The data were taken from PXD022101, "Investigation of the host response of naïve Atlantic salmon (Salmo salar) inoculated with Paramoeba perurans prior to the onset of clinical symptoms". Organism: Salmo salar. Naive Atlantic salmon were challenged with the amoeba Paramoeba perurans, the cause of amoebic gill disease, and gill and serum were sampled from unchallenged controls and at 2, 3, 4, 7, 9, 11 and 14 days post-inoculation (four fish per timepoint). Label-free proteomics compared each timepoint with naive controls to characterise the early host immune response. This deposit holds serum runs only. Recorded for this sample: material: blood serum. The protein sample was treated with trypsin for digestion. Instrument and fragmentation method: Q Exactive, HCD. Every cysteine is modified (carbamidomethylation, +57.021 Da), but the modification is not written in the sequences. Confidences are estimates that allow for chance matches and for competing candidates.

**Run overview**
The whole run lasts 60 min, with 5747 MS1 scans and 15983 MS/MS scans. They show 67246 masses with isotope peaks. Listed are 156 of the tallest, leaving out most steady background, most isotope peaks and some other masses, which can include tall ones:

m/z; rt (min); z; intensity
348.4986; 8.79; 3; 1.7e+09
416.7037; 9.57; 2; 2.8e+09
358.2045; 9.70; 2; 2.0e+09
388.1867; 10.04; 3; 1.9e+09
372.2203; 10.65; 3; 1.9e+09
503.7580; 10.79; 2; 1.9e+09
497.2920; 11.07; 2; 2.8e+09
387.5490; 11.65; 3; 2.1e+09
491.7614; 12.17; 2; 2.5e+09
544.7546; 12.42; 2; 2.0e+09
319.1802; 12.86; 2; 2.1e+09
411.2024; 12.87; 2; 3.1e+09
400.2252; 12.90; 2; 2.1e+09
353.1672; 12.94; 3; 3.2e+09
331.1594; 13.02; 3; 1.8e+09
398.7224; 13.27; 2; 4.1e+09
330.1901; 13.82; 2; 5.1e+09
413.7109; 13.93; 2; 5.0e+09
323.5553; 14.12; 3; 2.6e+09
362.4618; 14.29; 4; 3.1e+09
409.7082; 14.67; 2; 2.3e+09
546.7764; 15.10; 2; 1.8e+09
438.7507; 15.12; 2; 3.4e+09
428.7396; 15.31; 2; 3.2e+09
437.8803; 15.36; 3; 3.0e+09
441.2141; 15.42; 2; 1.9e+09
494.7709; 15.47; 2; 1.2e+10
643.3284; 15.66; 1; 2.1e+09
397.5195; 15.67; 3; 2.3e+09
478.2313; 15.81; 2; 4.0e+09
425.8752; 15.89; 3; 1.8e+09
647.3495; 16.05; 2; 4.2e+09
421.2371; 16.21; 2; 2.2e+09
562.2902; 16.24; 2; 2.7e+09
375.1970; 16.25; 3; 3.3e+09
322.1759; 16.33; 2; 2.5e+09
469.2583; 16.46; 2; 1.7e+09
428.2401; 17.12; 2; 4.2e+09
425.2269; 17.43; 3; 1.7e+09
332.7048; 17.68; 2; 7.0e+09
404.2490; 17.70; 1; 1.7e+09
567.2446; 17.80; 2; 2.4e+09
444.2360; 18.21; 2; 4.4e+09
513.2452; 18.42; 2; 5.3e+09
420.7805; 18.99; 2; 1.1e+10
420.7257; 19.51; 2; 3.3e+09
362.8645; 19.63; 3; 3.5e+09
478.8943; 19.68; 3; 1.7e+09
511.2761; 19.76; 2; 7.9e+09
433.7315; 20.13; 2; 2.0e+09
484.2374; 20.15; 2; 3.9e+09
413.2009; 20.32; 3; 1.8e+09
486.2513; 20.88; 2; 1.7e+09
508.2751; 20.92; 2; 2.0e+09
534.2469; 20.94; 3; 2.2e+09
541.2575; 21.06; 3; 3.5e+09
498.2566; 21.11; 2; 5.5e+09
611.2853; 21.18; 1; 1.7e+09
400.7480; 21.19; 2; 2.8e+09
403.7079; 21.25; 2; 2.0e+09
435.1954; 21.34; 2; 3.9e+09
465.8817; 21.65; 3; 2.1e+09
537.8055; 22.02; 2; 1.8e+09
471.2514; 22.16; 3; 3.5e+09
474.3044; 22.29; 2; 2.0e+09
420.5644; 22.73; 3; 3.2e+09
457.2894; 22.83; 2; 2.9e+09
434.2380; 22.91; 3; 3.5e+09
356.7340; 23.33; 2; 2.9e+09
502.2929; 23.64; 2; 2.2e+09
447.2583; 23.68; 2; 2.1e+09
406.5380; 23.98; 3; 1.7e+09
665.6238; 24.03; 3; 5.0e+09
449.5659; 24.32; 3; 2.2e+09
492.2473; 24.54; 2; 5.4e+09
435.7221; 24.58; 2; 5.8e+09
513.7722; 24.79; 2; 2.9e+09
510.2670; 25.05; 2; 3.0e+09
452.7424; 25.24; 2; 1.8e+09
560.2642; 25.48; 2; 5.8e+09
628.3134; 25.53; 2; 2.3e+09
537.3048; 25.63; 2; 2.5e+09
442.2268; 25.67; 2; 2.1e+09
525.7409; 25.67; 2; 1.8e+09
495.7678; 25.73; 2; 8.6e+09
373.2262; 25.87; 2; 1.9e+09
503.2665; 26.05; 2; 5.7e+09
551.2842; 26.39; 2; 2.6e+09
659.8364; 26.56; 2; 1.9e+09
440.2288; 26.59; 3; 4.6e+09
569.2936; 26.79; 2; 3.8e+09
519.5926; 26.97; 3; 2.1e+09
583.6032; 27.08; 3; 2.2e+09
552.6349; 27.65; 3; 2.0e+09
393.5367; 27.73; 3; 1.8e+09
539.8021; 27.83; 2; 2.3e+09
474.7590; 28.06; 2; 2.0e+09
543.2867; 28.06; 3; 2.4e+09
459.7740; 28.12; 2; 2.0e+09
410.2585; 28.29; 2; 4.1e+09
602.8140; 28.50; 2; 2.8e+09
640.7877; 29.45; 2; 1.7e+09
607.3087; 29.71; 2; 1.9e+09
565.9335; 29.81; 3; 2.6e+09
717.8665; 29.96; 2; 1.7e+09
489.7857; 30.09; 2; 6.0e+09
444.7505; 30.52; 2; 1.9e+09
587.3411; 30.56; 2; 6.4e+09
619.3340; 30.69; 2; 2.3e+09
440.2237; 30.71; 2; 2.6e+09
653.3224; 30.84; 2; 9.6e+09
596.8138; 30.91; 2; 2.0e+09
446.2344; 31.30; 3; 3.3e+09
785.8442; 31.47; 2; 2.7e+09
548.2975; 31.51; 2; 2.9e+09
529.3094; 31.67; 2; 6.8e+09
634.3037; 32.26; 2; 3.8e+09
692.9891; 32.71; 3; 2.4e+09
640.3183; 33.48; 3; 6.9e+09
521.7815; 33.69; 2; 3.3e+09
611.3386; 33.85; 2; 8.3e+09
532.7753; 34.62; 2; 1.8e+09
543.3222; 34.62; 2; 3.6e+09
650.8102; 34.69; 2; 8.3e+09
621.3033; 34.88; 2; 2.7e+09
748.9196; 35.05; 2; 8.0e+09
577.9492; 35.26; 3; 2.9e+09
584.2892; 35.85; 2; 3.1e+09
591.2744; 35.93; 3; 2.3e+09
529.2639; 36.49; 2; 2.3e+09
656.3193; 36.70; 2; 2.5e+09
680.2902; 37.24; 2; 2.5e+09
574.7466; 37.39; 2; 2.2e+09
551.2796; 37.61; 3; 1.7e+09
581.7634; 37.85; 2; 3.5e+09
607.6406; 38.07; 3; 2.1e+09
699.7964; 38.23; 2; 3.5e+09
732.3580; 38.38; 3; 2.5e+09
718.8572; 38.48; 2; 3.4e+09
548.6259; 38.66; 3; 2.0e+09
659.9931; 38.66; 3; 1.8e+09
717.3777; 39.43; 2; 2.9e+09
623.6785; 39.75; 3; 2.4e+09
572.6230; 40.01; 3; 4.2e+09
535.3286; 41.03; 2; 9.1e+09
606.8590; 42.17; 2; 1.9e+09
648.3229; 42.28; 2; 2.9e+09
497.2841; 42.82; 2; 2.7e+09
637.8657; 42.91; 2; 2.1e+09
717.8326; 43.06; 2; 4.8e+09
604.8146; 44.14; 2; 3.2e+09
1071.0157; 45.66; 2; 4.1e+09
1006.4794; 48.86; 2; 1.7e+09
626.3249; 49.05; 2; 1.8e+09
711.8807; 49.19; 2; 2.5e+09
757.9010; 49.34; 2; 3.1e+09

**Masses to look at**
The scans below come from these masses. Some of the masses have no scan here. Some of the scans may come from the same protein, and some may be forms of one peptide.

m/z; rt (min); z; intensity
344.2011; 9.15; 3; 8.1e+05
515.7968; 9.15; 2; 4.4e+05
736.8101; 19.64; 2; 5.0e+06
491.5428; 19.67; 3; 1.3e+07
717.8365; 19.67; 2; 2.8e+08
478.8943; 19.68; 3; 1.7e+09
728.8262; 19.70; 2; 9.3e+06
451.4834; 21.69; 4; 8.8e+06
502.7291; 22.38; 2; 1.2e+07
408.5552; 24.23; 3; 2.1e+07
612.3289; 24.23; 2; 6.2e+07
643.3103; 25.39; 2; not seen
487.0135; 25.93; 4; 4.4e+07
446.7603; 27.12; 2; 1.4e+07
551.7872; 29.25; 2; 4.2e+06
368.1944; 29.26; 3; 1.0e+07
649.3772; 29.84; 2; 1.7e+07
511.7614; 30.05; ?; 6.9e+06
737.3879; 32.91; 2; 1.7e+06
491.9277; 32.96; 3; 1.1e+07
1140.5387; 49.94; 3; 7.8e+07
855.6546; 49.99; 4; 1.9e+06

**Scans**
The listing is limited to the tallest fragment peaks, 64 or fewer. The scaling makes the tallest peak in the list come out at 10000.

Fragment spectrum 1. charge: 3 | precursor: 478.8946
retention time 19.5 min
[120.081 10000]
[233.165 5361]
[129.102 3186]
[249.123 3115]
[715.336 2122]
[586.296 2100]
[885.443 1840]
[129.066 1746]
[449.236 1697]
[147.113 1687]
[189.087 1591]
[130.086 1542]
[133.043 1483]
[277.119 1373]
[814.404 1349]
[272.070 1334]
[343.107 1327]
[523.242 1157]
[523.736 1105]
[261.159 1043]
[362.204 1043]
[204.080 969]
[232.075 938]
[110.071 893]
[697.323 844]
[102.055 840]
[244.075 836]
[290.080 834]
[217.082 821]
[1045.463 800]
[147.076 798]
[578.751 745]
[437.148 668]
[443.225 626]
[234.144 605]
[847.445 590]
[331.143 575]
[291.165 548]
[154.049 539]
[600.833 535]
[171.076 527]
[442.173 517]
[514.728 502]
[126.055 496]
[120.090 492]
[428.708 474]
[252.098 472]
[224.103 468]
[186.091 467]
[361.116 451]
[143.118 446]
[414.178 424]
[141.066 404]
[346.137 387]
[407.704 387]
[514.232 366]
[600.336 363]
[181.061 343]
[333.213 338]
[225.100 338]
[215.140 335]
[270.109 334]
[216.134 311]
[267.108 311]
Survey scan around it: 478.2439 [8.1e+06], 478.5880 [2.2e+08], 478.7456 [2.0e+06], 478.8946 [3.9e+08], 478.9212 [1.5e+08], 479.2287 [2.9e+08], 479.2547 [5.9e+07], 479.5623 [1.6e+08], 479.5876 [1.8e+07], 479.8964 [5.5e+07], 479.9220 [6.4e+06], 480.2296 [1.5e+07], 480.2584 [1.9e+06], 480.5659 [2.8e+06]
Candidate sequences:
  IFECAVEHSAGSK (0.99)
Marked peaks:
[120.081 10000] [imm F]
[233.165 5361] [a2]
[129.102 3186] [y1-H2O]
[249.123 3115] [int. FE-CO]
[715.336 2122] [y7]
[586.296 2100] [y6]
[885.443 1840] [y9]
[129.066 1746] [int. AG]
[449.236 1697] [y5]
[147.113 1687] [y1]
[189.087 1591] [unassigned]
[130.086 1542] [y1-NH3]
[133.043 1483] [imm C(cam)]
[277.119 1373] [int. FE]
[814.404 1349] [y8]
[272.070 1334] [int. EC-H2O]
[343.107 1327] [int. ECA-H2O]
[523.242 1157] [y10^2+]
[523.736 1105] [unassigned]
[261.159 1043] [b2]
[362.204 1043] [y4]
[204.080 969] [int. CA-CO]
[232.075 938] [int. CA]
[110.071 893] [imm H]
[697.323 844] [y7-H2O]
[102.055 840] [imm E]
[244.075 836] [unassigned]
[290.080 834] [int. EC]
[217.082 821] [unassigned]
[1045.463 800] [y10]
[147.076 798] [unassigned]
[578.751 745] [y11-H2O^2+]
[437.148 668] [int. FEC]
[443.225 626] [y9^2+]
[234.144 605] [y2]
[847.445 590] [unassigned]
[331.143 575] [int. CAV]
[291.165 548] [y3]
[154.049 539] [unassigned]
[600.833 535] [unassigned]
[171.076 527] [unassigned]
[442.173 517] [unassigned]
[514.728 502] [y10-NH3^2+]
[126.055 496] [unassigned]
[120.090 492] [unassigned]
[428.708 474] [unassigned]
[252.098 472] [unassigned]
[224.103 468] [unassigned]
[186.091 467] [unassigned]
[361.116 451] [int. ECA]
[143.118 446] [unassigned]
[414.178 424] [unassigned]
[141.066 404] [unassigned]
[346.137 387] [unassigned]
[407.704 387] [y8^2+]
[514.232 366] [y10-H2O^2+]
[600.336 363] [unassigned]
[181.061 343] [unassigned]
[333.213 338] [unassigned]
[225.100 338] [int. HS]
[215.140 335] [unassigned]
[270.109 334] [unassigned]
[216.134 311] [y2-H2O]
[267.108 311] [int. EH]

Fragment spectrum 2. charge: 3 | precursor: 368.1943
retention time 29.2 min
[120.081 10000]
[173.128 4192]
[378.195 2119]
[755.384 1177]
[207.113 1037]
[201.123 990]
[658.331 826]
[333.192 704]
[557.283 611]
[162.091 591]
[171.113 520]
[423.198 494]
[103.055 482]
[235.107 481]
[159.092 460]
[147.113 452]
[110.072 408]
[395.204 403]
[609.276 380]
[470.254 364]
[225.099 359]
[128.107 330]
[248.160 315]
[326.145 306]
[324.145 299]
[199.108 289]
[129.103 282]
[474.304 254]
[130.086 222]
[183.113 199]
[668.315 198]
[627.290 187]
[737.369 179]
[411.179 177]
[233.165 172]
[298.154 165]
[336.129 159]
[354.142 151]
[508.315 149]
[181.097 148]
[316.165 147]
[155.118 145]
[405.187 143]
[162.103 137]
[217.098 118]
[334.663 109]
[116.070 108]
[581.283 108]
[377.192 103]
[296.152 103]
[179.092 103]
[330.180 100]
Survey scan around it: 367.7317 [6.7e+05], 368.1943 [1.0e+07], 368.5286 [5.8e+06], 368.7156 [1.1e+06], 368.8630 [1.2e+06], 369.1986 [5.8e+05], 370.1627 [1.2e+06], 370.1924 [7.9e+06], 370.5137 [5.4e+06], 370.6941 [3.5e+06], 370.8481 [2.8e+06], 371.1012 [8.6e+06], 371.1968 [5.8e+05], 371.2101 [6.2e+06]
Candidate sequences:
  FSIPTSHWK (0.99)
Marked peaks:
[120.081 10000] [imm F]
[173.128 4192] [int. SI-CO]
[378.195 2119] [y6^2+]
[755.384 1177] [y6]
[207.113 1037] [a2]
[201.123 990] [int. SI]
[658.331 826] [y5]
[333.192 704] [y2]
[557.283 611] [y4]
[162.091 591] [unassigned]
[171.113 520] [int. PT-CO]
[423.198 494] [int. PTSH]
[103.055 482] [unassigned]
[235.107 481] [b2]
[159.092 460] [imm W]
[147.113 452] [y1]
[110.072 408] [imm H]
[395.204 403] [unassigned]
[609.276 380] [int. PTSHW]
[470.254 364] [y3]
[225.099 359] [int. SH]
[128.107 330] [unassigned]
[248.160 315] [unassigned]
[326.145 306] [int. TSH]
[324.145 299] [int. HW]
[199.108 289] [int. PT]
[129.103 282] [y1-H2O]
[474.304 254] [unassigned]
[130.086 222] [y1-NH3]
[183.113 199] [int. SI-H2O]
[668.315 198] [unassigned]
[627.290 187] [unassigned]
[737.369 179] [y6-H2O]
[411.179 177] [int. SHW]
[233.165 172] [unassigned]
[298.154 165] [unassigned]
[336.129 159] [unassigned]
[354.142 151] [unassigned]
[508.315 149] [unassigned]
[181.097 148] [int. PT-H2O]
[316.165 147] [y2-NH3]
[155.118 145] [unassigned]
[405.187 143] [unassigned]
[162.103 137] [unassigned]
[217.098 118] [b2-H2O]
[334.663 109] [unassigned]
[116.070 108] [unassigned]
[581.283 108] [unassigned]
[377.192 103] [unassigned]
[296.152 103] [int. HW-CO]
[179.092 103] [unassigned]
[330.180 100] [b3-H2O]

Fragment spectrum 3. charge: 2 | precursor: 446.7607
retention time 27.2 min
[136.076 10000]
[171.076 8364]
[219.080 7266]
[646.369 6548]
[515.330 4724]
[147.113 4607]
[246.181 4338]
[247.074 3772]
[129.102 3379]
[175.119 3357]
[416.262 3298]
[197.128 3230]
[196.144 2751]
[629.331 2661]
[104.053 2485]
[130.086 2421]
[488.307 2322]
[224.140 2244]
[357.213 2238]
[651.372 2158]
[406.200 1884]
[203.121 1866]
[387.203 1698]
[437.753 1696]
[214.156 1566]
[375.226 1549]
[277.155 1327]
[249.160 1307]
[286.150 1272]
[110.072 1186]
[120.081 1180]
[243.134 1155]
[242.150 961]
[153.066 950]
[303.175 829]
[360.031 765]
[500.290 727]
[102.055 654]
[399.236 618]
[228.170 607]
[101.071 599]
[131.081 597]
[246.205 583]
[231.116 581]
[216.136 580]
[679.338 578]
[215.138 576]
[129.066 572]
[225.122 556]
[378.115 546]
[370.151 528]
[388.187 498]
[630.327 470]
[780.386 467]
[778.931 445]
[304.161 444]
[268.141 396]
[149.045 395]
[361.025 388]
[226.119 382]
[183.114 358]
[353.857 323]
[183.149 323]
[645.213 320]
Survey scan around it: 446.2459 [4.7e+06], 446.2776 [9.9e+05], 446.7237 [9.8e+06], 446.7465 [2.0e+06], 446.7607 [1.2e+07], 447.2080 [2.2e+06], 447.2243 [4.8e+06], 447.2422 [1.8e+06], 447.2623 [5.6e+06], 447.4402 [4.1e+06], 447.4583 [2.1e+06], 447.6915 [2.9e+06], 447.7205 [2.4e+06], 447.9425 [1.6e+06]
Candidate sequences:
  QLYLEVK (0.99)
Marked peaks:
[136.076 10000] [imm Y]
[171.076 8364] [unassigned]
[219.080 7266] [unassigned]
[646.369 6548] [unassigned]
[515.330 4724] [unassigned]
[147.113 4607] [y1]
[246.181 4338] [y2]
[247.074 3772] [unassigned]
[129.102 3379] [y1-H2O]
[175.119 3357] [unassigned]
[416.262 3298] [unassigned]
[197.128 3230] [unassigned]
[196.144 2751] [unassigned]
[629.331 2661] [b5-H2O]
[104.053 2485] [unassigned]
[130.086 2421] [y1-NH3]
[488.307 2322] [y4]
[224.140 2244] [b2-H2O]
[357.213 2238] [y3-H2O]
[651.372 2158] [y5]
[406.200 1884] [int. YLE]
[203.121 1866] [unassigned]
[387.203 1698] [b3-H2O]
[437.753 1696] [prec-H2O^2+]
[214.156 1566] [a2]
[375.226 1549] [y3]
[277.155 1327] [unassigned]
[249.160 1307] [unassigned]
[286.150 1272] [unassigned]
[110.072 1186] [unassigned]
[120.081 1180] [unassigned]
[243.134 1155] [unassigned]
[242.150 961] [b2]
[153.066 950] [unassigned]
[303.175 829] [unassigned]
[360.031 765] [unassigned]
[500.290 727] [b4-H2O]
[102.055 654] [imm E]
[399.236 618] [unassigned]
[228.170 607] [y2-H2O]
[101.071 599] [a1]
[131.081 597] [unassigned]
[246.205 583] [unassigned]
[231.116 581] [unassigned]
[216.136 580] [unassigned]
[679.338 578] [unassigned]
[215.138 576] [unassigned]
[129.066 572] [unassigned]
[225.122 556] [b2-NH3]
[378.115 546] [unassigned]
[370.151 528] [unassigned]
[388.187 498] [b3-NH3]
[630.327 470] [unassigned]
[780.386 467] [unassigned]
[778.931 445] [unassigned]
[304.161 444] [unassigned]
[268.141 396] [unassigned]
[149.045 395] [unassigned]
[361.025 388] [unassigned]
[226.119 382] [unassigned]
[183.114 358] [unassigned]
[353.857 323] [unassigned]
[183.149 323] [unassigned]
[645.213 320] [unassigned]

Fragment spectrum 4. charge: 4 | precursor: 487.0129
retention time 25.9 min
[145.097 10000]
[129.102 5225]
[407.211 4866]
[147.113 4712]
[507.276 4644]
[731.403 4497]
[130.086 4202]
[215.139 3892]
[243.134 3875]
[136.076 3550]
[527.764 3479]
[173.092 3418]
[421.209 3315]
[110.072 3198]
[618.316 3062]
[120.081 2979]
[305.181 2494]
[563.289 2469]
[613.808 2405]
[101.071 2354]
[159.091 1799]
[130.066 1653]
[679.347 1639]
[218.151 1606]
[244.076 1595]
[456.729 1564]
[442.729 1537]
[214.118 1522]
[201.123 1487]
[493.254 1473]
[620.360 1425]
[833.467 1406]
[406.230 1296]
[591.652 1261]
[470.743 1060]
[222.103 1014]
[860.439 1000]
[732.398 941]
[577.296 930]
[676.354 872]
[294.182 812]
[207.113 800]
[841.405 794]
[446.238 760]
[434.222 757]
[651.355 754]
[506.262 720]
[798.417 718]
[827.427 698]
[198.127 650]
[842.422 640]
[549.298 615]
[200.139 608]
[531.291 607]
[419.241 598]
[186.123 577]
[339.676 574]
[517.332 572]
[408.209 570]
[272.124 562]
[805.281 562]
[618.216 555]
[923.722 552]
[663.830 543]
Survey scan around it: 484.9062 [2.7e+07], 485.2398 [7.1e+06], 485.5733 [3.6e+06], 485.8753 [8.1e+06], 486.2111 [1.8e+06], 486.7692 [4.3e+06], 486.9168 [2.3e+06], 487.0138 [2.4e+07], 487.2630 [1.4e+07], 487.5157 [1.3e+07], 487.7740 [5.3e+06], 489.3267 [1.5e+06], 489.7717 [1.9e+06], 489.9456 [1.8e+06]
Candidate sequences:
  TAYTRPWHVNVITTSAK (0.99)
Marked peaks:
[145.097 10000] [a2]
[129.102 5225] [y1-H2O]
[407.211 4866] [unassigned]
[147.113 4712] [y1]
[507.276 4644] [y5]
[731.403 4497] [unassigned]
[130.086 4202] [y1-NH3]
[215.139 3892] [int. IT]
[243.134 3875] [unassigned]
[136.076 3550] [imm Y]
[527.764 3479] [unassigned]
[173.092 3418] [b2]
[421.209 3315] [unassigned]
[110.072 3198] [imm H]
[618.316 3062] [unassigned]
[120.081 2979] [unassigned]
[305.181 2494] [y3]
[563.289 2469] [unassigned]
[613.808 2405] [b10^2+]
[101.071 2354] [unassigned]
[159.091 1799] [imm W]
[130.066 1653] [unassigned]
[679.347 1639] [unassigned]
[218.151 1606] [y2]
[244.076 1595] [unassigned]
[456.729 1564] [unassigned]
[442.729 1537] [unassigned]
[214.118 1522] [int. VN]
[201.123 1487] [y2-NH3]
[493.254 1473] [unassigned]
[620.360 1425] [y6]
[833.467 1406] [y8]
[406.230 1296] [y4]
[591.652 1261] [y15^3+]
[470.743 1060] [unassigned]
[222.103 1014] [unassigned]
[860.439 1000] [unassigned]
[732.398 941] [unassigned]
[577.296 930] [int. RPWH]
[676.354 872] [unassigned]
[294.182 812] [unassigned]
[207.113 800] [unassigned]
[841.405 794] [unassigned]
[446.238 760] [unassigned]
[434.222 757] [unassigned]
[651.355 754] [unassigned]
[506.262 720] [unassigned]
[798.417 718] [unassigned]
[827.427 698] [unassigned]
[198.127 650] [unassigned]
[842.422 640] [unassigned]
[549.298 615] [unassigned]
[200.139 608] [y2-H2O]
[531.291 607] [unassigned]
[419.241 598] [unassigned]
[186.123 577] [int. VN-CO]
[339.676 574] [unassigned]
[517.332 572] [unassigned]
[408.209 570] [unassigned]
[272.124 562] [unassigned]
[805.281 562] [unassigned]
[618.216 555] [unassigned]
[923.722 552] [unassigned]
[663.830 543] [unassigned]

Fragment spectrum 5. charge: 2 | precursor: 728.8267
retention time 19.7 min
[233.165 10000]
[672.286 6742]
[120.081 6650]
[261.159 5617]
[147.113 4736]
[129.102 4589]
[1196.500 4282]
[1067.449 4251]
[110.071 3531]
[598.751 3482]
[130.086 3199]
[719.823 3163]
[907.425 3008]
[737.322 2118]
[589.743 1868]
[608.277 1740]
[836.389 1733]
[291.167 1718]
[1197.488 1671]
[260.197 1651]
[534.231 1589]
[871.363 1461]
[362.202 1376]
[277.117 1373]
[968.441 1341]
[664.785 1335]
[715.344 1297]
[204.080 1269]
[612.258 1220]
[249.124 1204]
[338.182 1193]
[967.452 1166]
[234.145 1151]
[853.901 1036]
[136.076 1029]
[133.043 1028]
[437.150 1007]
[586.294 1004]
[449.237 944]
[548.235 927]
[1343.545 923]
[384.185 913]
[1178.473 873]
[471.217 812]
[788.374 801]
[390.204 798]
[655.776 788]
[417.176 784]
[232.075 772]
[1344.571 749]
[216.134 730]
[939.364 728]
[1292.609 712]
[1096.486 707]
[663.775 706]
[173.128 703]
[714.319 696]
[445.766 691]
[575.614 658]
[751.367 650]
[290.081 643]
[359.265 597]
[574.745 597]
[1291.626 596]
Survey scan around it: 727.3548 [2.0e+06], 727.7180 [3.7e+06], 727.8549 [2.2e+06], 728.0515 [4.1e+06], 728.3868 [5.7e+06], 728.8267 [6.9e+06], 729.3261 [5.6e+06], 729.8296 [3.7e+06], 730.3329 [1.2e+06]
Relative to scan 1, the neutral mass is about 21.98 Da heavier. The peaks in common include scan 1's b2, y1, y2, y3, y4, y5 and y6. Shifted by that mass, divided by the ion's charge: that scan's y7 to 737.322, y8 to 836.389, y9 to 907.425, y10 to 1067.449, y10^2+ to 534.231.
Candidate sequences:
  IFECAVEHSAGSK and a sodium ion in place of a proton (+21.982 Da), position not fixed by the fragments (0.90)
Marked peaks:
[233.165 10000] [a2]
[672.286 6742] [y12^2+]
[120.081 6650] [imm F]
[261.159 5617] [b2]
[147.113 4736] [y1]
[129.102 4589] [y1-H2O]
[1196.500 4282] [y11]
[1067.449 4251] [y10]
[110.071 3531] [imm H]
[598.751 3482] [y11^2+]
[130.086 3199] [y1-NH3]
[719.823 3163] [prec-H2O^2+]
[907.425 3008] [y9]
[737.322 2118] [y7]
[589.743 1868] [y11-H2O^2+]
[608.277 1740] [unassigned]
[836.389 1733] [y8]
[291.167 1718] [y3]
[1197.488 1671] [unassigned]
[260.197 1651] [unassigned]
[534.231 1589] [y10^2+]
[871.363 1461] [b7]
[362.202 1376] [y4]
[277.117 1373] [int. FE]
[968.441 1341] [unassigned]
[664.785 1335] [unassigned]
[715.344 1297] [unassigned]
[204.080 1269] [int. CA-CO]
[612.258 1220] [b11^2+]
[249.124 1204] [int. FE-CO]
[338.182 1193] [unassigned]
[967.452 1166] [unassigned]
[234.145 1151] [y2]
[853.901 1036] [unassigned]
[136.076 1029] [unassigned]
[133.043 1028] [imm C(cam)]
[437.150 1007] [int. FEC]
[586.294 1004] [y6]
[449.237 944] [y5]
[548.235 927] [b9^2+]
[1343.545 923] [unassigned]
[384.185 913] [unassigned]
[1178.473 873] [y11-H2O]
[471.217 812] [unassigned]
[788.374 801] [unassigned]
[390.204 798] [b3]
[655.776 788] [b12^2+]
[417.176 784] [unassigned]
[232.075 772] [int. CA]
[1344.571 749] [unassigned]
[216.134 730] [y2-H2O]
[939.364 728] [unassigned]
[1292.609 712] [unassigned]
[1096.486 707] [unassigned]
[663.775 706] [y12-NH3^2+]
[173.128 703] [unassigned]
[714.319 696] [unassigned]
[445.766 691] [unassigned]
[575.614 658] [unassigned]
[751.367 650] [unassigned]
[290.081 643] [int. EC]
[359.265 597] [unassigned]
[574.745 597] [b10-H2O^2+]
[1291.626 596] [unassigned]

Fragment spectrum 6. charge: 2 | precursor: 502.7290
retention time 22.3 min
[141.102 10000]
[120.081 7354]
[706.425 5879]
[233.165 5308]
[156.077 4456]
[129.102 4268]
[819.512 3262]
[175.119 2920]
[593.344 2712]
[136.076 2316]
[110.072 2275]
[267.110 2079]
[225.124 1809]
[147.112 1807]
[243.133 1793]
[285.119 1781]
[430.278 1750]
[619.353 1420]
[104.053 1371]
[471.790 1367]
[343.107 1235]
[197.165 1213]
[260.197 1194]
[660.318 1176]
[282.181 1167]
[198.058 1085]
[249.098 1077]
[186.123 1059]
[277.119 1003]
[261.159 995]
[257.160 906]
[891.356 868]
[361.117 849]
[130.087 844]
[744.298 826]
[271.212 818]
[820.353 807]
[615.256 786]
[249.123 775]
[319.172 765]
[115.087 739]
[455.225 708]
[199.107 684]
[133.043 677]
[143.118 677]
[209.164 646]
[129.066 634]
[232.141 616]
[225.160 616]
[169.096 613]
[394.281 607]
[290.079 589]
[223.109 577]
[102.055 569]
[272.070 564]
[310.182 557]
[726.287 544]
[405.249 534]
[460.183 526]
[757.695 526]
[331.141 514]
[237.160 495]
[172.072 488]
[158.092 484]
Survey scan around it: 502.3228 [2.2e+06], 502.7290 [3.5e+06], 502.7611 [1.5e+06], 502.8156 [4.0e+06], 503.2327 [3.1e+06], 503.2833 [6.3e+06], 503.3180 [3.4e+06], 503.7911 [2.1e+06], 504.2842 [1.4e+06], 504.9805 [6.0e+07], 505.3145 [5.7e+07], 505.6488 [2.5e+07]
Relative to scan 1, this peptide measures about 430.22 Da lighter. Recurring here: scan 1's b2. Moved by the same mass: that scan's y6 to 156.077 (y1 here), y7 to 285.119 (y2 here), y9 to 455.225 (y4 here), y10 to 615.256 (y5 here).
Candidate sequences:
  IFECAVEH (0.99)
Marked peaks:
[141.102 10000] [unassigned]
[120.081 7354] [imm F]
[706.425 5879] [unassigned]
[233.165 5308] [a2]
[156.077 4456] [y1]
[129.102 4268] [unassigned]
[819.512 3262] [unassigned]
[175.119 2920] [unassigned]
[593.344 2712] [unassigned]
[136.076 2316] [unassigned]
[110.072 2275] [imm H]
[267.110 2079] [y2-H2O]
[225.124 1809] [unassigned]
[147.112 1807] [unassigned]
[243.133 1793] [unassigned]
[285.119 1781] [y2]
[430.278 1750] [unassigned]
[619.353 1420] [unassigned]
[104.053 1371] [unassigned]
[471.790 1367] [unassigned]
[343.107 1235] [int. ECA-H2O]
[197.165 1213] [unassigned]
[260.197 1194] [unassigned]
[660.318 1176] [unassigned]
[282.181 1167] [unassigned]
[198.058 1085] [unassigned]
[249.098 1077] [unassigned]
[186.123 1059] [unassigned]
[277.119 1003] [unassigned]
[261.159 995] [b2]
[257.160 906] [unassigned]
[891.356 868] [unassigned]
[361.117 849] [int. ECA]
[130.087 844] [unassigned]
[744.298 826] [y6]
[271.212 818] [unassigned]
[820.353 807] [unassigned]
[615.256 786] [y5]
[249.123 775] [unassigned]
[319.172 765] [unassigned]
[115.087 739] [unassigned]
[455.225 708] [y4]
[199.107 684] [unassigned]
[133.043 677] [imm C(cam)]
[143.118 677] [unassigned]
[209.164 646] [unassigned]
[129.066 634] [unassigned]
[232.141 616] [unassigned]
[225.160 616] [unassigned]
[169.096 613] [unassigned]
[394.281 607] [unassigned]
[290.079 589] [unassigned]
[223.109 577] [unassigned]
[102.055 569] [imm E]
[272.070 564] [unassigned]
[310.182 557] [unassigned]
[726.287 544] [y6-H2O]
[405.249 534] [unassigned]
[460.183 526] [int. ECAV]
[757.695 526] [unassigned]
[331.141 514] [int. CAV]
[237.160 495] [unassigned]
[172.072 488] [unassigned]
[158.092 484] [unassigned]

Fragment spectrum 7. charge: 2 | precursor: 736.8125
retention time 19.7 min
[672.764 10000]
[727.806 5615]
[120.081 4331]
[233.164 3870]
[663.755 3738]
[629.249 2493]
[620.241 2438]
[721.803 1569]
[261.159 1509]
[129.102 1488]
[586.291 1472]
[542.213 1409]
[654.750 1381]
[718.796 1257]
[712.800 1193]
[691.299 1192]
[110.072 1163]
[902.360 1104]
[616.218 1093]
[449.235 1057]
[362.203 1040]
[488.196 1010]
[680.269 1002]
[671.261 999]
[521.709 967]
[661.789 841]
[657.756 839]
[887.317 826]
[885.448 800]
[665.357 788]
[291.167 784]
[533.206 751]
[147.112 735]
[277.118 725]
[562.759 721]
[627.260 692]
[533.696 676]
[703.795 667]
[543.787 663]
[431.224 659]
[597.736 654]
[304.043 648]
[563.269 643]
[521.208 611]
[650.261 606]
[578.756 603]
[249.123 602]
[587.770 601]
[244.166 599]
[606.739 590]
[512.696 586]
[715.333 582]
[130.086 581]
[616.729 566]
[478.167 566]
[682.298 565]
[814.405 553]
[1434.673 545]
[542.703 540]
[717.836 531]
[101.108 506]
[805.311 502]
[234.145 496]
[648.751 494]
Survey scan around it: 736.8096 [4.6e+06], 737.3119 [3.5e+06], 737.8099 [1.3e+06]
Relative to scan 1, this peptide measures about 37.95 Da heavier. Recurring here: that scan's y2, y3, y4, y5, y6, y7, y8 and y9.
Candidate sequences:
  IFECAVEHSAGSK, carrying a calcium ion in place of two protons (+37.947 Da) at an undetermined site (0.90)
Marked peaks:
[672.764 10000] [unassigned]
[727.806 5615] [prec-H2O^2+]
[120.081 4331] [imm F]
[233.164 3870] [a2]
[663.755 3738] [b12^2+]
[629.249 2493] [unassigned]
[620.241 2438] [b11^2+]
[721.803 1569] [unassigned]
[261.159 1509] [b2]
[129.102 1488] [y1-H2O]
[586.291 1472] [y6]
[542.213 1409] [unassigned]
[654.750 1381] [b12-H2O^2+]
[718.796 1257] [unassigned]
[712.800 1193] [unassigned]
[691.299 1192] [unassigned]
[110.072 1163] [imm H]
[902.360 1104] [unassigned]
[616.218 1093] [unassigned]
[449.235 1057] [y5]
[362.203 1040] [y4]
[488.196 1010] [unassigned]
[680.269 1002] [y12^2+]
[671.261 999] [y12-H2O^2+]
[521.709 967] [unassigned]
[661.789 841] [unassigned]
[657.756 839] [unassigned]
[887.317 826] [b7]
[885.448 800] [y9]
[665.357 788] [unassigned]
[291.167 784] [y3]
[533.206 751] [unassigned]
[147.112 735] [y1]
[277.118 725] [unassigned]
[562.759 721] [unassigned]
[627.260 692] [unassigned]
[533.696 676] [unassigned]
[703.795 667] [unassigned]
[543.787 663] [unassigned]
[431.224 659] [y5-H2O]
[597.736 654] [y11-H2O^2+]
[304.043 648] [unassigned]
[563.269 643] [unassigned]
[521.208 611] [unassigned]
[650.261 606] [unassigned]
[578.756 603] [unassigned]
[249.123 602] [unassigned]
[587.770 601] [unassigned]
[244.166 599] [unassigned]
[606.739 590] [y11^2+]
[512.696 586] [b8^2+]
[715.333 582] [y7]
[130.086 581] [y1-NH3]
[616.729 566] [unassigned]
[478.167 566] [unassigned]
[682.298 565] [unassigned]
[814.405 553] [y8]
[1434.673 545] [unassigned]
[542.703 540] [unassigned]
[717.836 531] [unassigned]
[101.108 506] [imm K]
[805.311 502] [unassigned]
[234.145 496] [y2]
[648.751 494] [unassigned]

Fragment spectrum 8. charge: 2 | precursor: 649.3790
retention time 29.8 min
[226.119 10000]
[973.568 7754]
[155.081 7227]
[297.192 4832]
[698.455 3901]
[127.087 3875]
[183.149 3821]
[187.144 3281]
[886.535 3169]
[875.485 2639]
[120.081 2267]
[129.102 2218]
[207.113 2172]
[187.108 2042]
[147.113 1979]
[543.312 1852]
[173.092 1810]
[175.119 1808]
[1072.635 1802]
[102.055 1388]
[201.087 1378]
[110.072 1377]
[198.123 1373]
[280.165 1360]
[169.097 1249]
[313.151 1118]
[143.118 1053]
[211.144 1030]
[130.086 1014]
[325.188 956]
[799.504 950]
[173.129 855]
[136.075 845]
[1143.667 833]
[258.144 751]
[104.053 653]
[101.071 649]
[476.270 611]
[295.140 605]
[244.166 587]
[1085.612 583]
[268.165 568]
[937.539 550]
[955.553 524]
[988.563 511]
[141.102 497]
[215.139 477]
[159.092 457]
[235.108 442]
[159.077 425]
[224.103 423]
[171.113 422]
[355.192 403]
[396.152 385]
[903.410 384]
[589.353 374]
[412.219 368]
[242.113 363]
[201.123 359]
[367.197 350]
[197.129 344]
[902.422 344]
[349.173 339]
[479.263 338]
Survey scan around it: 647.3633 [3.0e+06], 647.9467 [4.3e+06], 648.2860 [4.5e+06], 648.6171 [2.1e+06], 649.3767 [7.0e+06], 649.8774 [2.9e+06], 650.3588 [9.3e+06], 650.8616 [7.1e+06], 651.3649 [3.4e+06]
Candidate sequences:
  GPAVSSTPTVLIR (0.99)
Marked peaks:
[226.119 10000] [b3]
[973.568 7754] [y9]
[155.081 7227] [b2]
[297.192 4832] [a4]
[698.455 3901] [y6]
[127.087 3875] [a2]
[183.149 3821] [unassigned]
[187.144 3281] [unassigned]
[886.535 3169] [y8]
[875.485 2639] [unassigned]
[120.081 2267] [unassigned]
[129.102 2218] [unassigned]
[207.113 2172] [unassigned]
[187.108 2042] [int. VS]
[147.113 1979] [unassigned]
[543.312 1852] [unassigned]
[173.092 1810] [unassigned]
[175.119 1808] [y1]
[1072.635 1802] [y10]
[102.055 1388] [unassigned]
[201.087 1378] [unassigned]
[110.072 1377] [unassigned]
[198.123 1373] [a3]
[280.165 1360] [unassigned]
[169.097 1249] [int. PA]
[313.151 1118] [unassigned]
[143.118 1053] [int. AV-CO]
[211.144 1030] [unassigned]
[130.086 1014] [unassigned]
[325.188 956] [b4]
[799.504 950] [y7]
[173.129 855] [int. TV-CO]
[136.075 845] [unassigned]
[1143.667 833] [y11]
[258.144 751] [int. AVS]
[104.053 653] [unassigned]
[101.071 649] [unassigned]
[476.270 611] [unassigned]
[295.140 605] [unassigned]
[244.166 587] [unassigned]
[1085.612 583] [unassigned]
[268.165 568] [int. PAV]
[937.539 550] [unassigned]
[955.553 524] [y9-H2O]
[988.563 511] [unassigned]
[141.102 497] [int. PA-CO]
[215.139 477] [unassigned]
[159.092 457] [unassigned]
[235.108 442] [unassigned]
[159.077 425] [unassigned]
[224.103 423] [unassigned]
[171.113 422] [int. AV]
[355.192 403] [unassigned]
[396.152 385] [unassigned]
[903.410 384] [unassigned]
[589.353 374] [unassigned]
[412.219 368] [b5]
[242.113 363] [unassigned]
[201.123 359] [int. TV]
[367.197 350] [unassigned]
[197.129 344] [unassigned]
[902.422 344] [unassigned]
[349.173 339] [unassigned]
[479.263 338] [unassigned]

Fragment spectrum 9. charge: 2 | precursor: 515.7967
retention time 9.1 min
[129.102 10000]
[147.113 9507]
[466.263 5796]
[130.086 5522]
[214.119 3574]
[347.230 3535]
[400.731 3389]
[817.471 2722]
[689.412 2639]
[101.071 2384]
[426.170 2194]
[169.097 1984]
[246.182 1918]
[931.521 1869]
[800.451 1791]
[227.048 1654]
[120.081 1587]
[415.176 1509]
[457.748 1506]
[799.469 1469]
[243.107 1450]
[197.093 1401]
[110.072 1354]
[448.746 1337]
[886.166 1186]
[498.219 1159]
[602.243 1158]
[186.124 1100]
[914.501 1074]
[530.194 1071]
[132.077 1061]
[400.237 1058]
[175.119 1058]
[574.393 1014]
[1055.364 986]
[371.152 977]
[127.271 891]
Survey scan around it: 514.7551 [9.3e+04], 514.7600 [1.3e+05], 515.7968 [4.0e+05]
Candidate sequences:
  VNQDKVTVK (0.99)
Marked peaks:
[129.102 10000] [y1-H2O]
[147.113 9507] [y1]
[466.263 5796] [y8^2+]
[130.086 5522] [y1-NH3]
[214.119 3574] [b2]
[347.230 3535] [y3]
[400.731 3389] [y7-NH3^2+]
[817.471 2722] [y7]
[689.412 2639] [unassigned]
[101.071 2384] [imm Q]
[426.170 2194] [unassigned]
[169.097 1984] [unassigned]
[246.182 1918] [y2]
[931.521 1869] [y8]
[800.451 1791] [y7-NH3]
[227.048 1654] [unassigned]
[120.081 1587] [unassigned]
[415.176 1509] [unassigned]
[457.748 1506] [y8-NH3^2+]
[799.469 1469] [y7-H2O]
[243.107 1450] [int. NQ]
[197.093 1401] [b2-NH3]
[110.072 1354] [unassigned]
[448.746 1337] [unassigned]
[886.166 1186] [unassigned]
[498.219 1159] [unassigned]
[602.243 1158] [unassigned]
[186.124 1100] [a2]
[914.501 1074] [y8-NH3]
[530.194 1071] [unassigned]
[132.077 1061] [unassigned]
[400.237 1058] [y7-H2O^2+]
[175.119 1058] [unassigned]
[574.393 1014] [y5]
[1055.364 986] [unassigned]
[371.152 977] [unassigned]
[127.271 891] [unassigned]

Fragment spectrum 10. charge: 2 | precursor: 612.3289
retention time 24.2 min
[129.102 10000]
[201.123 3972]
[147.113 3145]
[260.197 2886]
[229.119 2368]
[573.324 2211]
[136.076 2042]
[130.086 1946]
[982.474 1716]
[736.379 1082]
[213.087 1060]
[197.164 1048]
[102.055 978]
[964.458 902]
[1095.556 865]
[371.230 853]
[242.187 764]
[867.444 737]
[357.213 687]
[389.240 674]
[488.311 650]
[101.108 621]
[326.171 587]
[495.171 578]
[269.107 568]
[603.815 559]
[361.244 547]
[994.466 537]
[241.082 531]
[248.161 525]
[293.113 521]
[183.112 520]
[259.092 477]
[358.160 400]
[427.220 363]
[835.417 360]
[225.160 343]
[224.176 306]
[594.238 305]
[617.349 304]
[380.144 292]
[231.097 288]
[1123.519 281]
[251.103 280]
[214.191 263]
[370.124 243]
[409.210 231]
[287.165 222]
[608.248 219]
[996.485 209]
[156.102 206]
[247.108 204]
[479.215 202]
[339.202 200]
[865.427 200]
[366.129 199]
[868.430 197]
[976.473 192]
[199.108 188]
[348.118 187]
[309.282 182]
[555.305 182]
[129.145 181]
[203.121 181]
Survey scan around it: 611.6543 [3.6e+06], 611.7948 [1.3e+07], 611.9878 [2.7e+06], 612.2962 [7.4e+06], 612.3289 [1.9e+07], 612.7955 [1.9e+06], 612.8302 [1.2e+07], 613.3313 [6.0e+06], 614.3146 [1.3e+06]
Candidate sequences:
  KLDSYEVELK (0.99)
Marked peaks:
[129.102 10000] [y1-H2O]
[201.123 3972] [unassigned]
[147.113 3145] [y1]
[260.197 2886] [y2]
[229.119 2368] [unassigned]
[573.324 2211] [unassigned]
[136.076 2042] [imm Y]
[130.086 1946] [y1-NH3]
[982.474 1716] [y8]
[736.379 1082] [unassigned]
[213.087 1060] [unassigned]
[197.164 1048] [unassigned]
[102.055 978] [imm E]
[964.458 902] [b8]
[1095.556 865] [y9]
[371.230 853] [y3-H2O]
[242.187 764] [b2]
[867.444 737] [y7]
[357.213 687] [b3]
[389.240 674] [y3]
[488.311 650] [y4]
[101.108 621] [a1]
[326.171 587] [unassigned]
[495.171 578] [int. DSYE]
[269.107 568] [unassigned]
[603.815 559] [prec-NH3^2+]
[361.244 547] [unassigned]
[994.466 537] [unassigned]
[241.082 531] [unassigned]
[248.161 525] [unassigned]
[293.113 521] [unassigned]
[183.112 520] [unassigned]
[259.092 477] [unassigned]
[358.160 400] [unassigned]
[427.220 363] [b4-NH3]
[835.417 360] [b7]
[225.160 343] [b2-NH3]
[224.176 306] [b2-H2O]
[594.238 305] [unassigned]
[617.349 304] [y5]
[380.144 292] [int. SYE]
[231.097 288] [unassigned]
[1123.519 281] [unassigned]
[251.103 280] [unassigned]
[214.191 263] [a2]
[370.124 243] [unassigned]
[409.210 231] [b7-H2O^2+]
[287.165 222] [unassigned]
[608.248 219] [unassigned]
[996.485 209] [unassigned]
[156.102 206] [unassigned]
[247.108 204] [unassigned]
[479.215 202] [int. LDSY]
[339.202 200] [b3-H2O]
[865.427 200] [unassigned]
[366.129 199] [int. DSY]
[868.430 197] [unassigned]
[976.473 192] [unassigned]
[199.108 188] [unassigned]
[348.118 187] [int. DSY-H2O]
[309.282 182] [unassigned]
[555.305 182] [unassigned]
[129.145 181] [unassigned]
[203.121 181] [unassigned]
Probably co-isolated: VEEEYPDLTK [z=2] - b2 229.119, y2 248.161, b3 358.160, y3 361.244, y5 573.324, y7 865.427, y8 994.466, y9 1123.519

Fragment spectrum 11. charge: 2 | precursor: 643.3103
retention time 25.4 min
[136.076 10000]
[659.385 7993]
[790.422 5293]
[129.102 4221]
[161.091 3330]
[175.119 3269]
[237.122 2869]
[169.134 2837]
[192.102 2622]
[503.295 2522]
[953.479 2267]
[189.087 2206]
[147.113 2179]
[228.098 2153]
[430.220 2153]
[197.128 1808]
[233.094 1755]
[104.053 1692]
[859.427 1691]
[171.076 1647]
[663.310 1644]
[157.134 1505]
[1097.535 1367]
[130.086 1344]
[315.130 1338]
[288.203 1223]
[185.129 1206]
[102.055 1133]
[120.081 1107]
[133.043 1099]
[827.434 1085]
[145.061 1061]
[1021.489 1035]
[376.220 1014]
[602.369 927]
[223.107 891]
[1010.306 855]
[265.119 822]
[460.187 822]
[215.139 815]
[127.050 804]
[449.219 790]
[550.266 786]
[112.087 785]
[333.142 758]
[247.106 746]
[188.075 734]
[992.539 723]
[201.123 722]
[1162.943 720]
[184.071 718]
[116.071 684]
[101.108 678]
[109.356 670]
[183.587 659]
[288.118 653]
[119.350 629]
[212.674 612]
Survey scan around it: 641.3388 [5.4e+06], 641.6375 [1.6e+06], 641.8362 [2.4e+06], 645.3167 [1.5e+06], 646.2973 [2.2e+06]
Candidate sequences:
  TSGSYMGVSQLR (0.99)
Marked peaks:
[136.076 10000] [imm Y]
[659.385 7993] [y6]
[790.422 5293] [y7]
[129.102 4221] [unassigned]
[161.091 3330] [a2]
[175.119 3269] [y1]
[237.122 2869] [unassigned]
[169.134 2837] [unassigned]
[192.102 2622] [unassigned]
[503.295 2522] [y4]
[953.479 2267] [y8]
[189.087 2206] [b2]
[147.113 2179] [unassigned]
[228.098 2153] [b3-H2O]
[430.220 2153] [unassigned]
[197.128 1808] [unassigned]
[233.094 1755] [unassigned]
[104.053 1692] [imm M]
[859.427 1691] [unassigned]
[171.076 1647] [b2-H2O]
[663.310 1644] [unassigned]
[157.134 1505] [unassigned]
[1097.535 1367] [y10]
[130.086 1344] [unassigned]
[315.130 1338] [b4-H2O]
[288.203 1223] [y2]
[185.129 1206] [unassigned]
[102.055 1133] [unassigned]
[120.081 1107] [unassigned]
[133.043 1099] [unassigned]
[827.434 1085] [unassigned]
[145.061 1061] [int. SG]
[1021.489 1035] [unassigned]
[376.220 1014] [unassigned]
[602.369 927] [y5]
[223.107 891] [unassigned]
[1010.306 855] [unassigned]
[265.119 822] [unassigned]
[460.187 822] [unassigned]
[215.139 815] [unassigned]
[127.050 804] [int. SG-H2O]
[449.219 790] [unassigned]
[550.266 786] [unassigned]
[112.087 785] [imm R-NH3]
[333.142 758] [b4]
[247.106 746] [unassigned]
[188.075 734] [unassigned]
[992.539 723] [unassigned]
[201.123 722] [unassigned]
[1162.943 720] [unassigned]
[184.071 718] [unassigned]
[116.071 684] [unassigned]
[101.108 678] [unassigned]
[109.356 670] [unassigned]
[183.587 659] [unassigned]
[288.118 653] [unassigned]
[119.350 629] [unassigned]
[212.674 612] [unassigned]

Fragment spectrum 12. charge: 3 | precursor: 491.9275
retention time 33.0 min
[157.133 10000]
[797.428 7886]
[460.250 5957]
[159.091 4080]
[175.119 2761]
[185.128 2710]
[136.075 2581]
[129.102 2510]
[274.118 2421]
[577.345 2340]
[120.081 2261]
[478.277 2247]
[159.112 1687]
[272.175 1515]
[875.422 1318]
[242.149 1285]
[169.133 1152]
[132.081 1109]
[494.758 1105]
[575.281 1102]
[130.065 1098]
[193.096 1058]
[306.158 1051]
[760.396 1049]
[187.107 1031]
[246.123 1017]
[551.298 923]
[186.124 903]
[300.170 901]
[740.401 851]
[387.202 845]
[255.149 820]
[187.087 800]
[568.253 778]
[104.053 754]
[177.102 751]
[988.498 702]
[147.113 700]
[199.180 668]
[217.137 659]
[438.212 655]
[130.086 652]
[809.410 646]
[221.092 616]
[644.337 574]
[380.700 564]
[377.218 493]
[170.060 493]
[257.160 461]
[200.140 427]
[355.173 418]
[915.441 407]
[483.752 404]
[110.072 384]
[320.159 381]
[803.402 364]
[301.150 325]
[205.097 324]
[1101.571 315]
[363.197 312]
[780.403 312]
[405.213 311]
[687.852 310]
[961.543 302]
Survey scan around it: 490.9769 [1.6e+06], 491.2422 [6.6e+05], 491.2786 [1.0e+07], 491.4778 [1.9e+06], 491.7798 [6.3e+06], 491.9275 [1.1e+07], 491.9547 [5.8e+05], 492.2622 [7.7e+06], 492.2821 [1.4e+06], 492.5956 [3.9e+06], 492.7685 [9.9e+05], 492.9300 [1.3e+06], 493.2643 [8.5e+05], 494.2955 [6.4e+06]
Candidate sequences:
  VSWLLDGKDPTSR (0.99)
Marked peaks:
[157.133 10000] [unassigned]
[797.428 7886] [unassigned]
[460.250 5957] [y4]
[159.091 4080] [imm W]
[175.119 2761] [y1]
[185.128 2710] [unassigned]
[136.075 2581] [unassigned]
[129.102 2510] [unassigned]
[274.118 2421] [unassigned]
[577.345 2340] [unassigned]
[120.081 2261] [unassigned]
[478.277 2247] [unassigned]
[159.112 1687] [a2]
[272.175 1515] [unassigned]
[875.422 1318] [y8]
[242.149 1285] [unassigned]
[169.133 1152] [unassigned]
[132.081 1109] [unassigned]
[494.758 1105] [y9^2+]
[575.281 1102] [y5]
[130.065 1098] [unassigned]
[193.096 1058] [unassigned]
[306.158 1051] [unassigned]
[760.396 1049] [y7]
[187.107 1031] [b2]
[246.123 1017] [unassigned]
[551.298 923] [y10^2+]
[186.124 903] [unassigned]
[300.170 901] [unassigned]
[740.401 851] [unassigned]
[387.202 845] [int. SWL]
[255.149 820] [unassigned]
[187.087 800] [unassigned]
[568.253 778] [unassigned]
[104.053 754] [unassigned]
[177.102 751] [unassigned]
[988.498 702] [y9]
[147.113 700] [unassigned]
[199.180 668] [unassigned]
[217.137 659] [unassigned]
[438.212 655] [y8^2+]
[130.086 652] [unassigned]
[809.410 646] [unassigned]
[221.092 616] [unassigned]
[644.337 574] [y11^2+]
[380.700 564] [y7^2+]
[377.218 493] [unassigned]
[170.060 493] [unassigned]
[257.160 461] [unassigned]
[200.140 427] [unassigned]
[355.173 418] [b3-H2O]
[915.441 407] [unassigned]
[483.752 404] [unassigned]
[110.072 384] [unassigned]
[320.159 381] [unassigned]
[803.402 364] [unassigned]
[301.150 325] [int. DGK]
[205.097 324] [unassigned]
[1101.571 315] [unassigned]
[363.197 312] [y3]
[780.403 312] [unassigned]
[405.213 311] [unassigned]
[687.852 310] [y12^2+]
[961.543 302] [unassigned]

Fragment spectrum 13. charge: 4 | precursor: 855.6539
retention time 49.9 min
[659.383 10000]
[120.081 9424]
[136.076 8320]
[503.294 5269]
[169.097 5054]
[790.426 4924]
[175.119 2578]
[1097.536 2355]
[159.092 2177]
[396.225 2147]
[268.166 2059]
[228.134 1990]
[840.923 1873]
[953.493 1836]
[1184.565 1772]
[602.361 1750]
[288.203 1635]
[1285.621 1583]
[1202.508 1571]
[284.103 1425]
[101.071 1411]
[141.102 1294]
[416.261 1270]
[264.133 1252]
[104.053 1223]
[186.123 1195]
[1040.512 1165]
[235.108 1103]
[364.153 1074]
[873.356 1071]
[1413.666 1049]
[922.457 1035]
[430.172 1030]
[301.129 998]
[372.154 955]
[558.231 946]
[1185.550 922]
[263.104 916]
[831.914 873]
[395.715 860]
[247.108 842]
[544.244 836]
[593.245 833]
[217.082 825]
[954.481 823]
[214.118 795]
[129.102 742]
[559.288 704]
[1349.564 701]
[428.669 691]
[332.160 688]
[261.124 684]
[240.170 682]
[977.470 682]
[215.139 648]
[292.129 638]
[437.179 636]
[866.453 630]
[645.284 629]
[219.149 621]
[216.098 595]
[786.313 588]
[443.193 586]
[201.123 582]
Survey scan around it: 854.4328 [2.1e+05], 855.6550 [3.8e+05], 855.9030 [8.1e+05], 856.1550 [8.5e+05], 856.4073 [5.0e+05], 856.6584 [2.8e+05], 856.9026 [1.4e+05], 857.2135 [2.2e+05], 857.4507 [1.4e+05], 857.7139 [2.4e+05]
Against scan 11, this peptide measures about 2133.98 Da heavier. Shared peaks include scan 11's y1, y2, y4, y5, y6, y7, y8 and y10.
Candidate sequences:
  WNEQGGNSLTDFVQYPAVQTSGSYMGVSQLR (0.99)
Marked peaks:
[659.383 10000] [y6]
[120.081 9424] [imm F]
[136.076 8320] [imm Y]
[503.294 5269] [y4]
[169.097 5054] [int. PA]
[790.426 4924] [y7]
[175.119 2578] [y1]
[1097.536 2355] [y10]
[159.092 2177] [imm W]
[396.225 2147] [int. PAVQ]
[268.166 2059] [int. PAV]
[228.134 1990] [int. VQ]
[840.923 1873] [y16^2+]
[953.493 1836] [y8]
[1184.565 1772] [y11]
[602.361 1750] [y5]
[288.203 1635] [y2]
[1285.621 1583] [y12]
[1202.508 1571] [b11]
[284.103 1425] [b2-NH3]
[101.071 1411] [imm Q]
[141.102 1294] [int. PA-CO]
[416.261 1270] [y3]
[264.133 1252] [int. QY-CO]
[104.053 1223] [imm M]
[186.123 1195] [unassigned]
[1040.512 1165] [y9]
[235.108 1103] [int. DF-CO]
[364.153 1074] [int. TDF]
[873.356 1071] [b8]
[1413.666 1049] [y13]
[922.457 1035] [y17^2+]
[430.172 1030] [b3]
[301.129 998] [b2]
[372.154 955] [int. NEQ]
[558.231 946] [b4]
[1185.550 922] [unassigned]
[263.104 916] [int. DF]
[831.914 873] [y16-H2O^2+]
[395.715 860] [y7^2+]
[247.108 842] [unassigned]
[544.244 836] [unassigned]
[593.245 833] [unassigned]
[217.082 825] [int. TD]
[954.481 823] [unassigned]
[214.118 795] [unassigned]
[129.102 742] [unassigned]
[559.288 704] [unassigned]
[1349.564 701] [b12]
[428.669 691] [unassigned]
[332.160 688] [int. YPA]
[261.124 684] [int. YP]
[240.170 682] [unassigned]
[977.470 682] [y18-H2O^2+]
[215.139 648] [int. LT]
[292.129 638] [int. QY]
[437.179 636] [unassigned]
[866.453 630] [unassigned]
[645.284 629] [unassigned]
[219.149 621] [unassigned]
[216.098 595] [int. SQ]
[786.313 588] [b7]
[443.193 586] [unassigned]
[201.123 582] [int. SL]

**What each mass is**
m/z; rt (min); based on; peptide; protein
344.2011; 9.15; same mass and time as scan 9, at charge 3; VNQDKVTVK; C3/C5 convertase (A0A1S3NRD5)
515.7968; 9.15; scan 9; VNQDKVTVK; C3/C5 convertase (A0A1S3NRD5)
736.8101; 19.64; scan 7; IFECAVEHSAGSK and a calcium ion in place of two protons (+37.947 Da), position not fixed by the fragments; LOW QUALITY PROTEIN: uncharacterized protein (A0ABM3EK03)
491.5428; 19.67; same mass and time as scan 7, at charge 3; IFECAVEHSAGSK plus a calcium ion in place of two protons (+37.947 Da), site not determined; LOW QUALITY PROTEIN: uncharacterized protein (A0ABM3EK03)
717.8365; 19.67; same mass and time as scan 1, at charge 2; IFECAVEHSAGSK; LOW QUALITY PROTEIN: uncharacterized protein (A0ABM3EK03)
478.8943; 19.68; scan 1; IFECAVEHSAGSK; LOW QUALITY PROTEIN: uncharacterized protein (A0ABM3EK03)
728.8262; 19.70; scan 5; IFECAVEHSAGSK, carrying a sodium ion in place of a proton (+21.982 Da) at an undetermined site; LOW QUALITY PROTEIN: uncharacterized protein (A0ABM3EK03)
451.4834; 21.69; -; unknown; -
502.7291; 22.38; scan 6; IFECAVEH; LOW QUALITY PROTEIN: uncharacterized protein (A0ABM3EK03)
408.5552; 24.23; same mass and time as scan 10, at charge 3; KLDSYEVELK; C3/C5 convertase (A0A1S3NRD5)
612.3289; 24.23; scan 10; KLDSYEVELK; C3/C5 convertase (A0A1S3NRD5)
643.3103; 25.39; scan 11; TSGSYMGVSQLR; LOW QUALITY PROTEIN: uncharacterized protein (A0ABM3EK03)
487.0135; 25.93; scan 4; TAYTRPWHVNVITTSAK; C3/C5 convertase (A0A1S3NRD5)
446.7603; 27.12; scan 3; QLYLEVK; LOW QUALITY PROTEIN: uncharacterized protein (A0ABM3EK03)
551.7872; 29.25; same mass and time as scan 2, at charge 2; FSIPTSHWK; LOW QUALITY PROTEIN: uncharacterized protein (A0ABM3EK03)
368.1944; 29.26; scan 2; FSIPTSHWK; LOW QUALITY PROTEIN: uncharacterized protein (A0ABM3EK03)
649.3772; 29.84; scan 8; GPAVSSTPTVLIR; LOW QUALITY PROTEIN: uncharacterized protein (A0ABM3EK03)
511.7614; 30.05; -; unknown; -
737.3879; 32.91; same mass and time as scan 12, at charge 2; VSWLLDGKDPTSR; LOW QUALITY PROTEIN: uncharacterized protein (A0ABM3EK03)
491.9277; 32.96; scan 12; VSWLLDGKDPTSR; LOW QUALITY PROTEIN: uncharacterized protein (A0ABM3EK03)
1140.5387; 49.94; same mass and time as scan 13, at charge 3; WNEQGGNSLTDFVQYPAVQTSGSYMGVSQLR; LOW QUALITY PROTEIN: uncharacterized protein (A0ABM3EK03)
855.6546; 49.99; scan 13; WNEQGGNSLTDFVQYPAVQTSGSYMGVSQLR; LOW QUALITY PROTEIN: uncharacterized protein (A0ABM3EK03)

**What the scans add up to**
- Scans 1, 2, 3, 5, 6, 7, 8, 11, 12 and 13: 8 peptides of LOW QUALITY PROTEIN: uncharacterized protein (LOC106601675, A0ABM3EK03). These scans cover residues 92-98, 174-204, 214-226, 447-459, 517-525 and 688-700 of its 2529 residues.
- Scans 4, 9 and 10: 3 peptides of C3/C5 convertase (si:ch1073-280e3.1, A0A1S3NRD5). These scans cover residues 323-332, 525-541 and 571-579 of its 808 residues.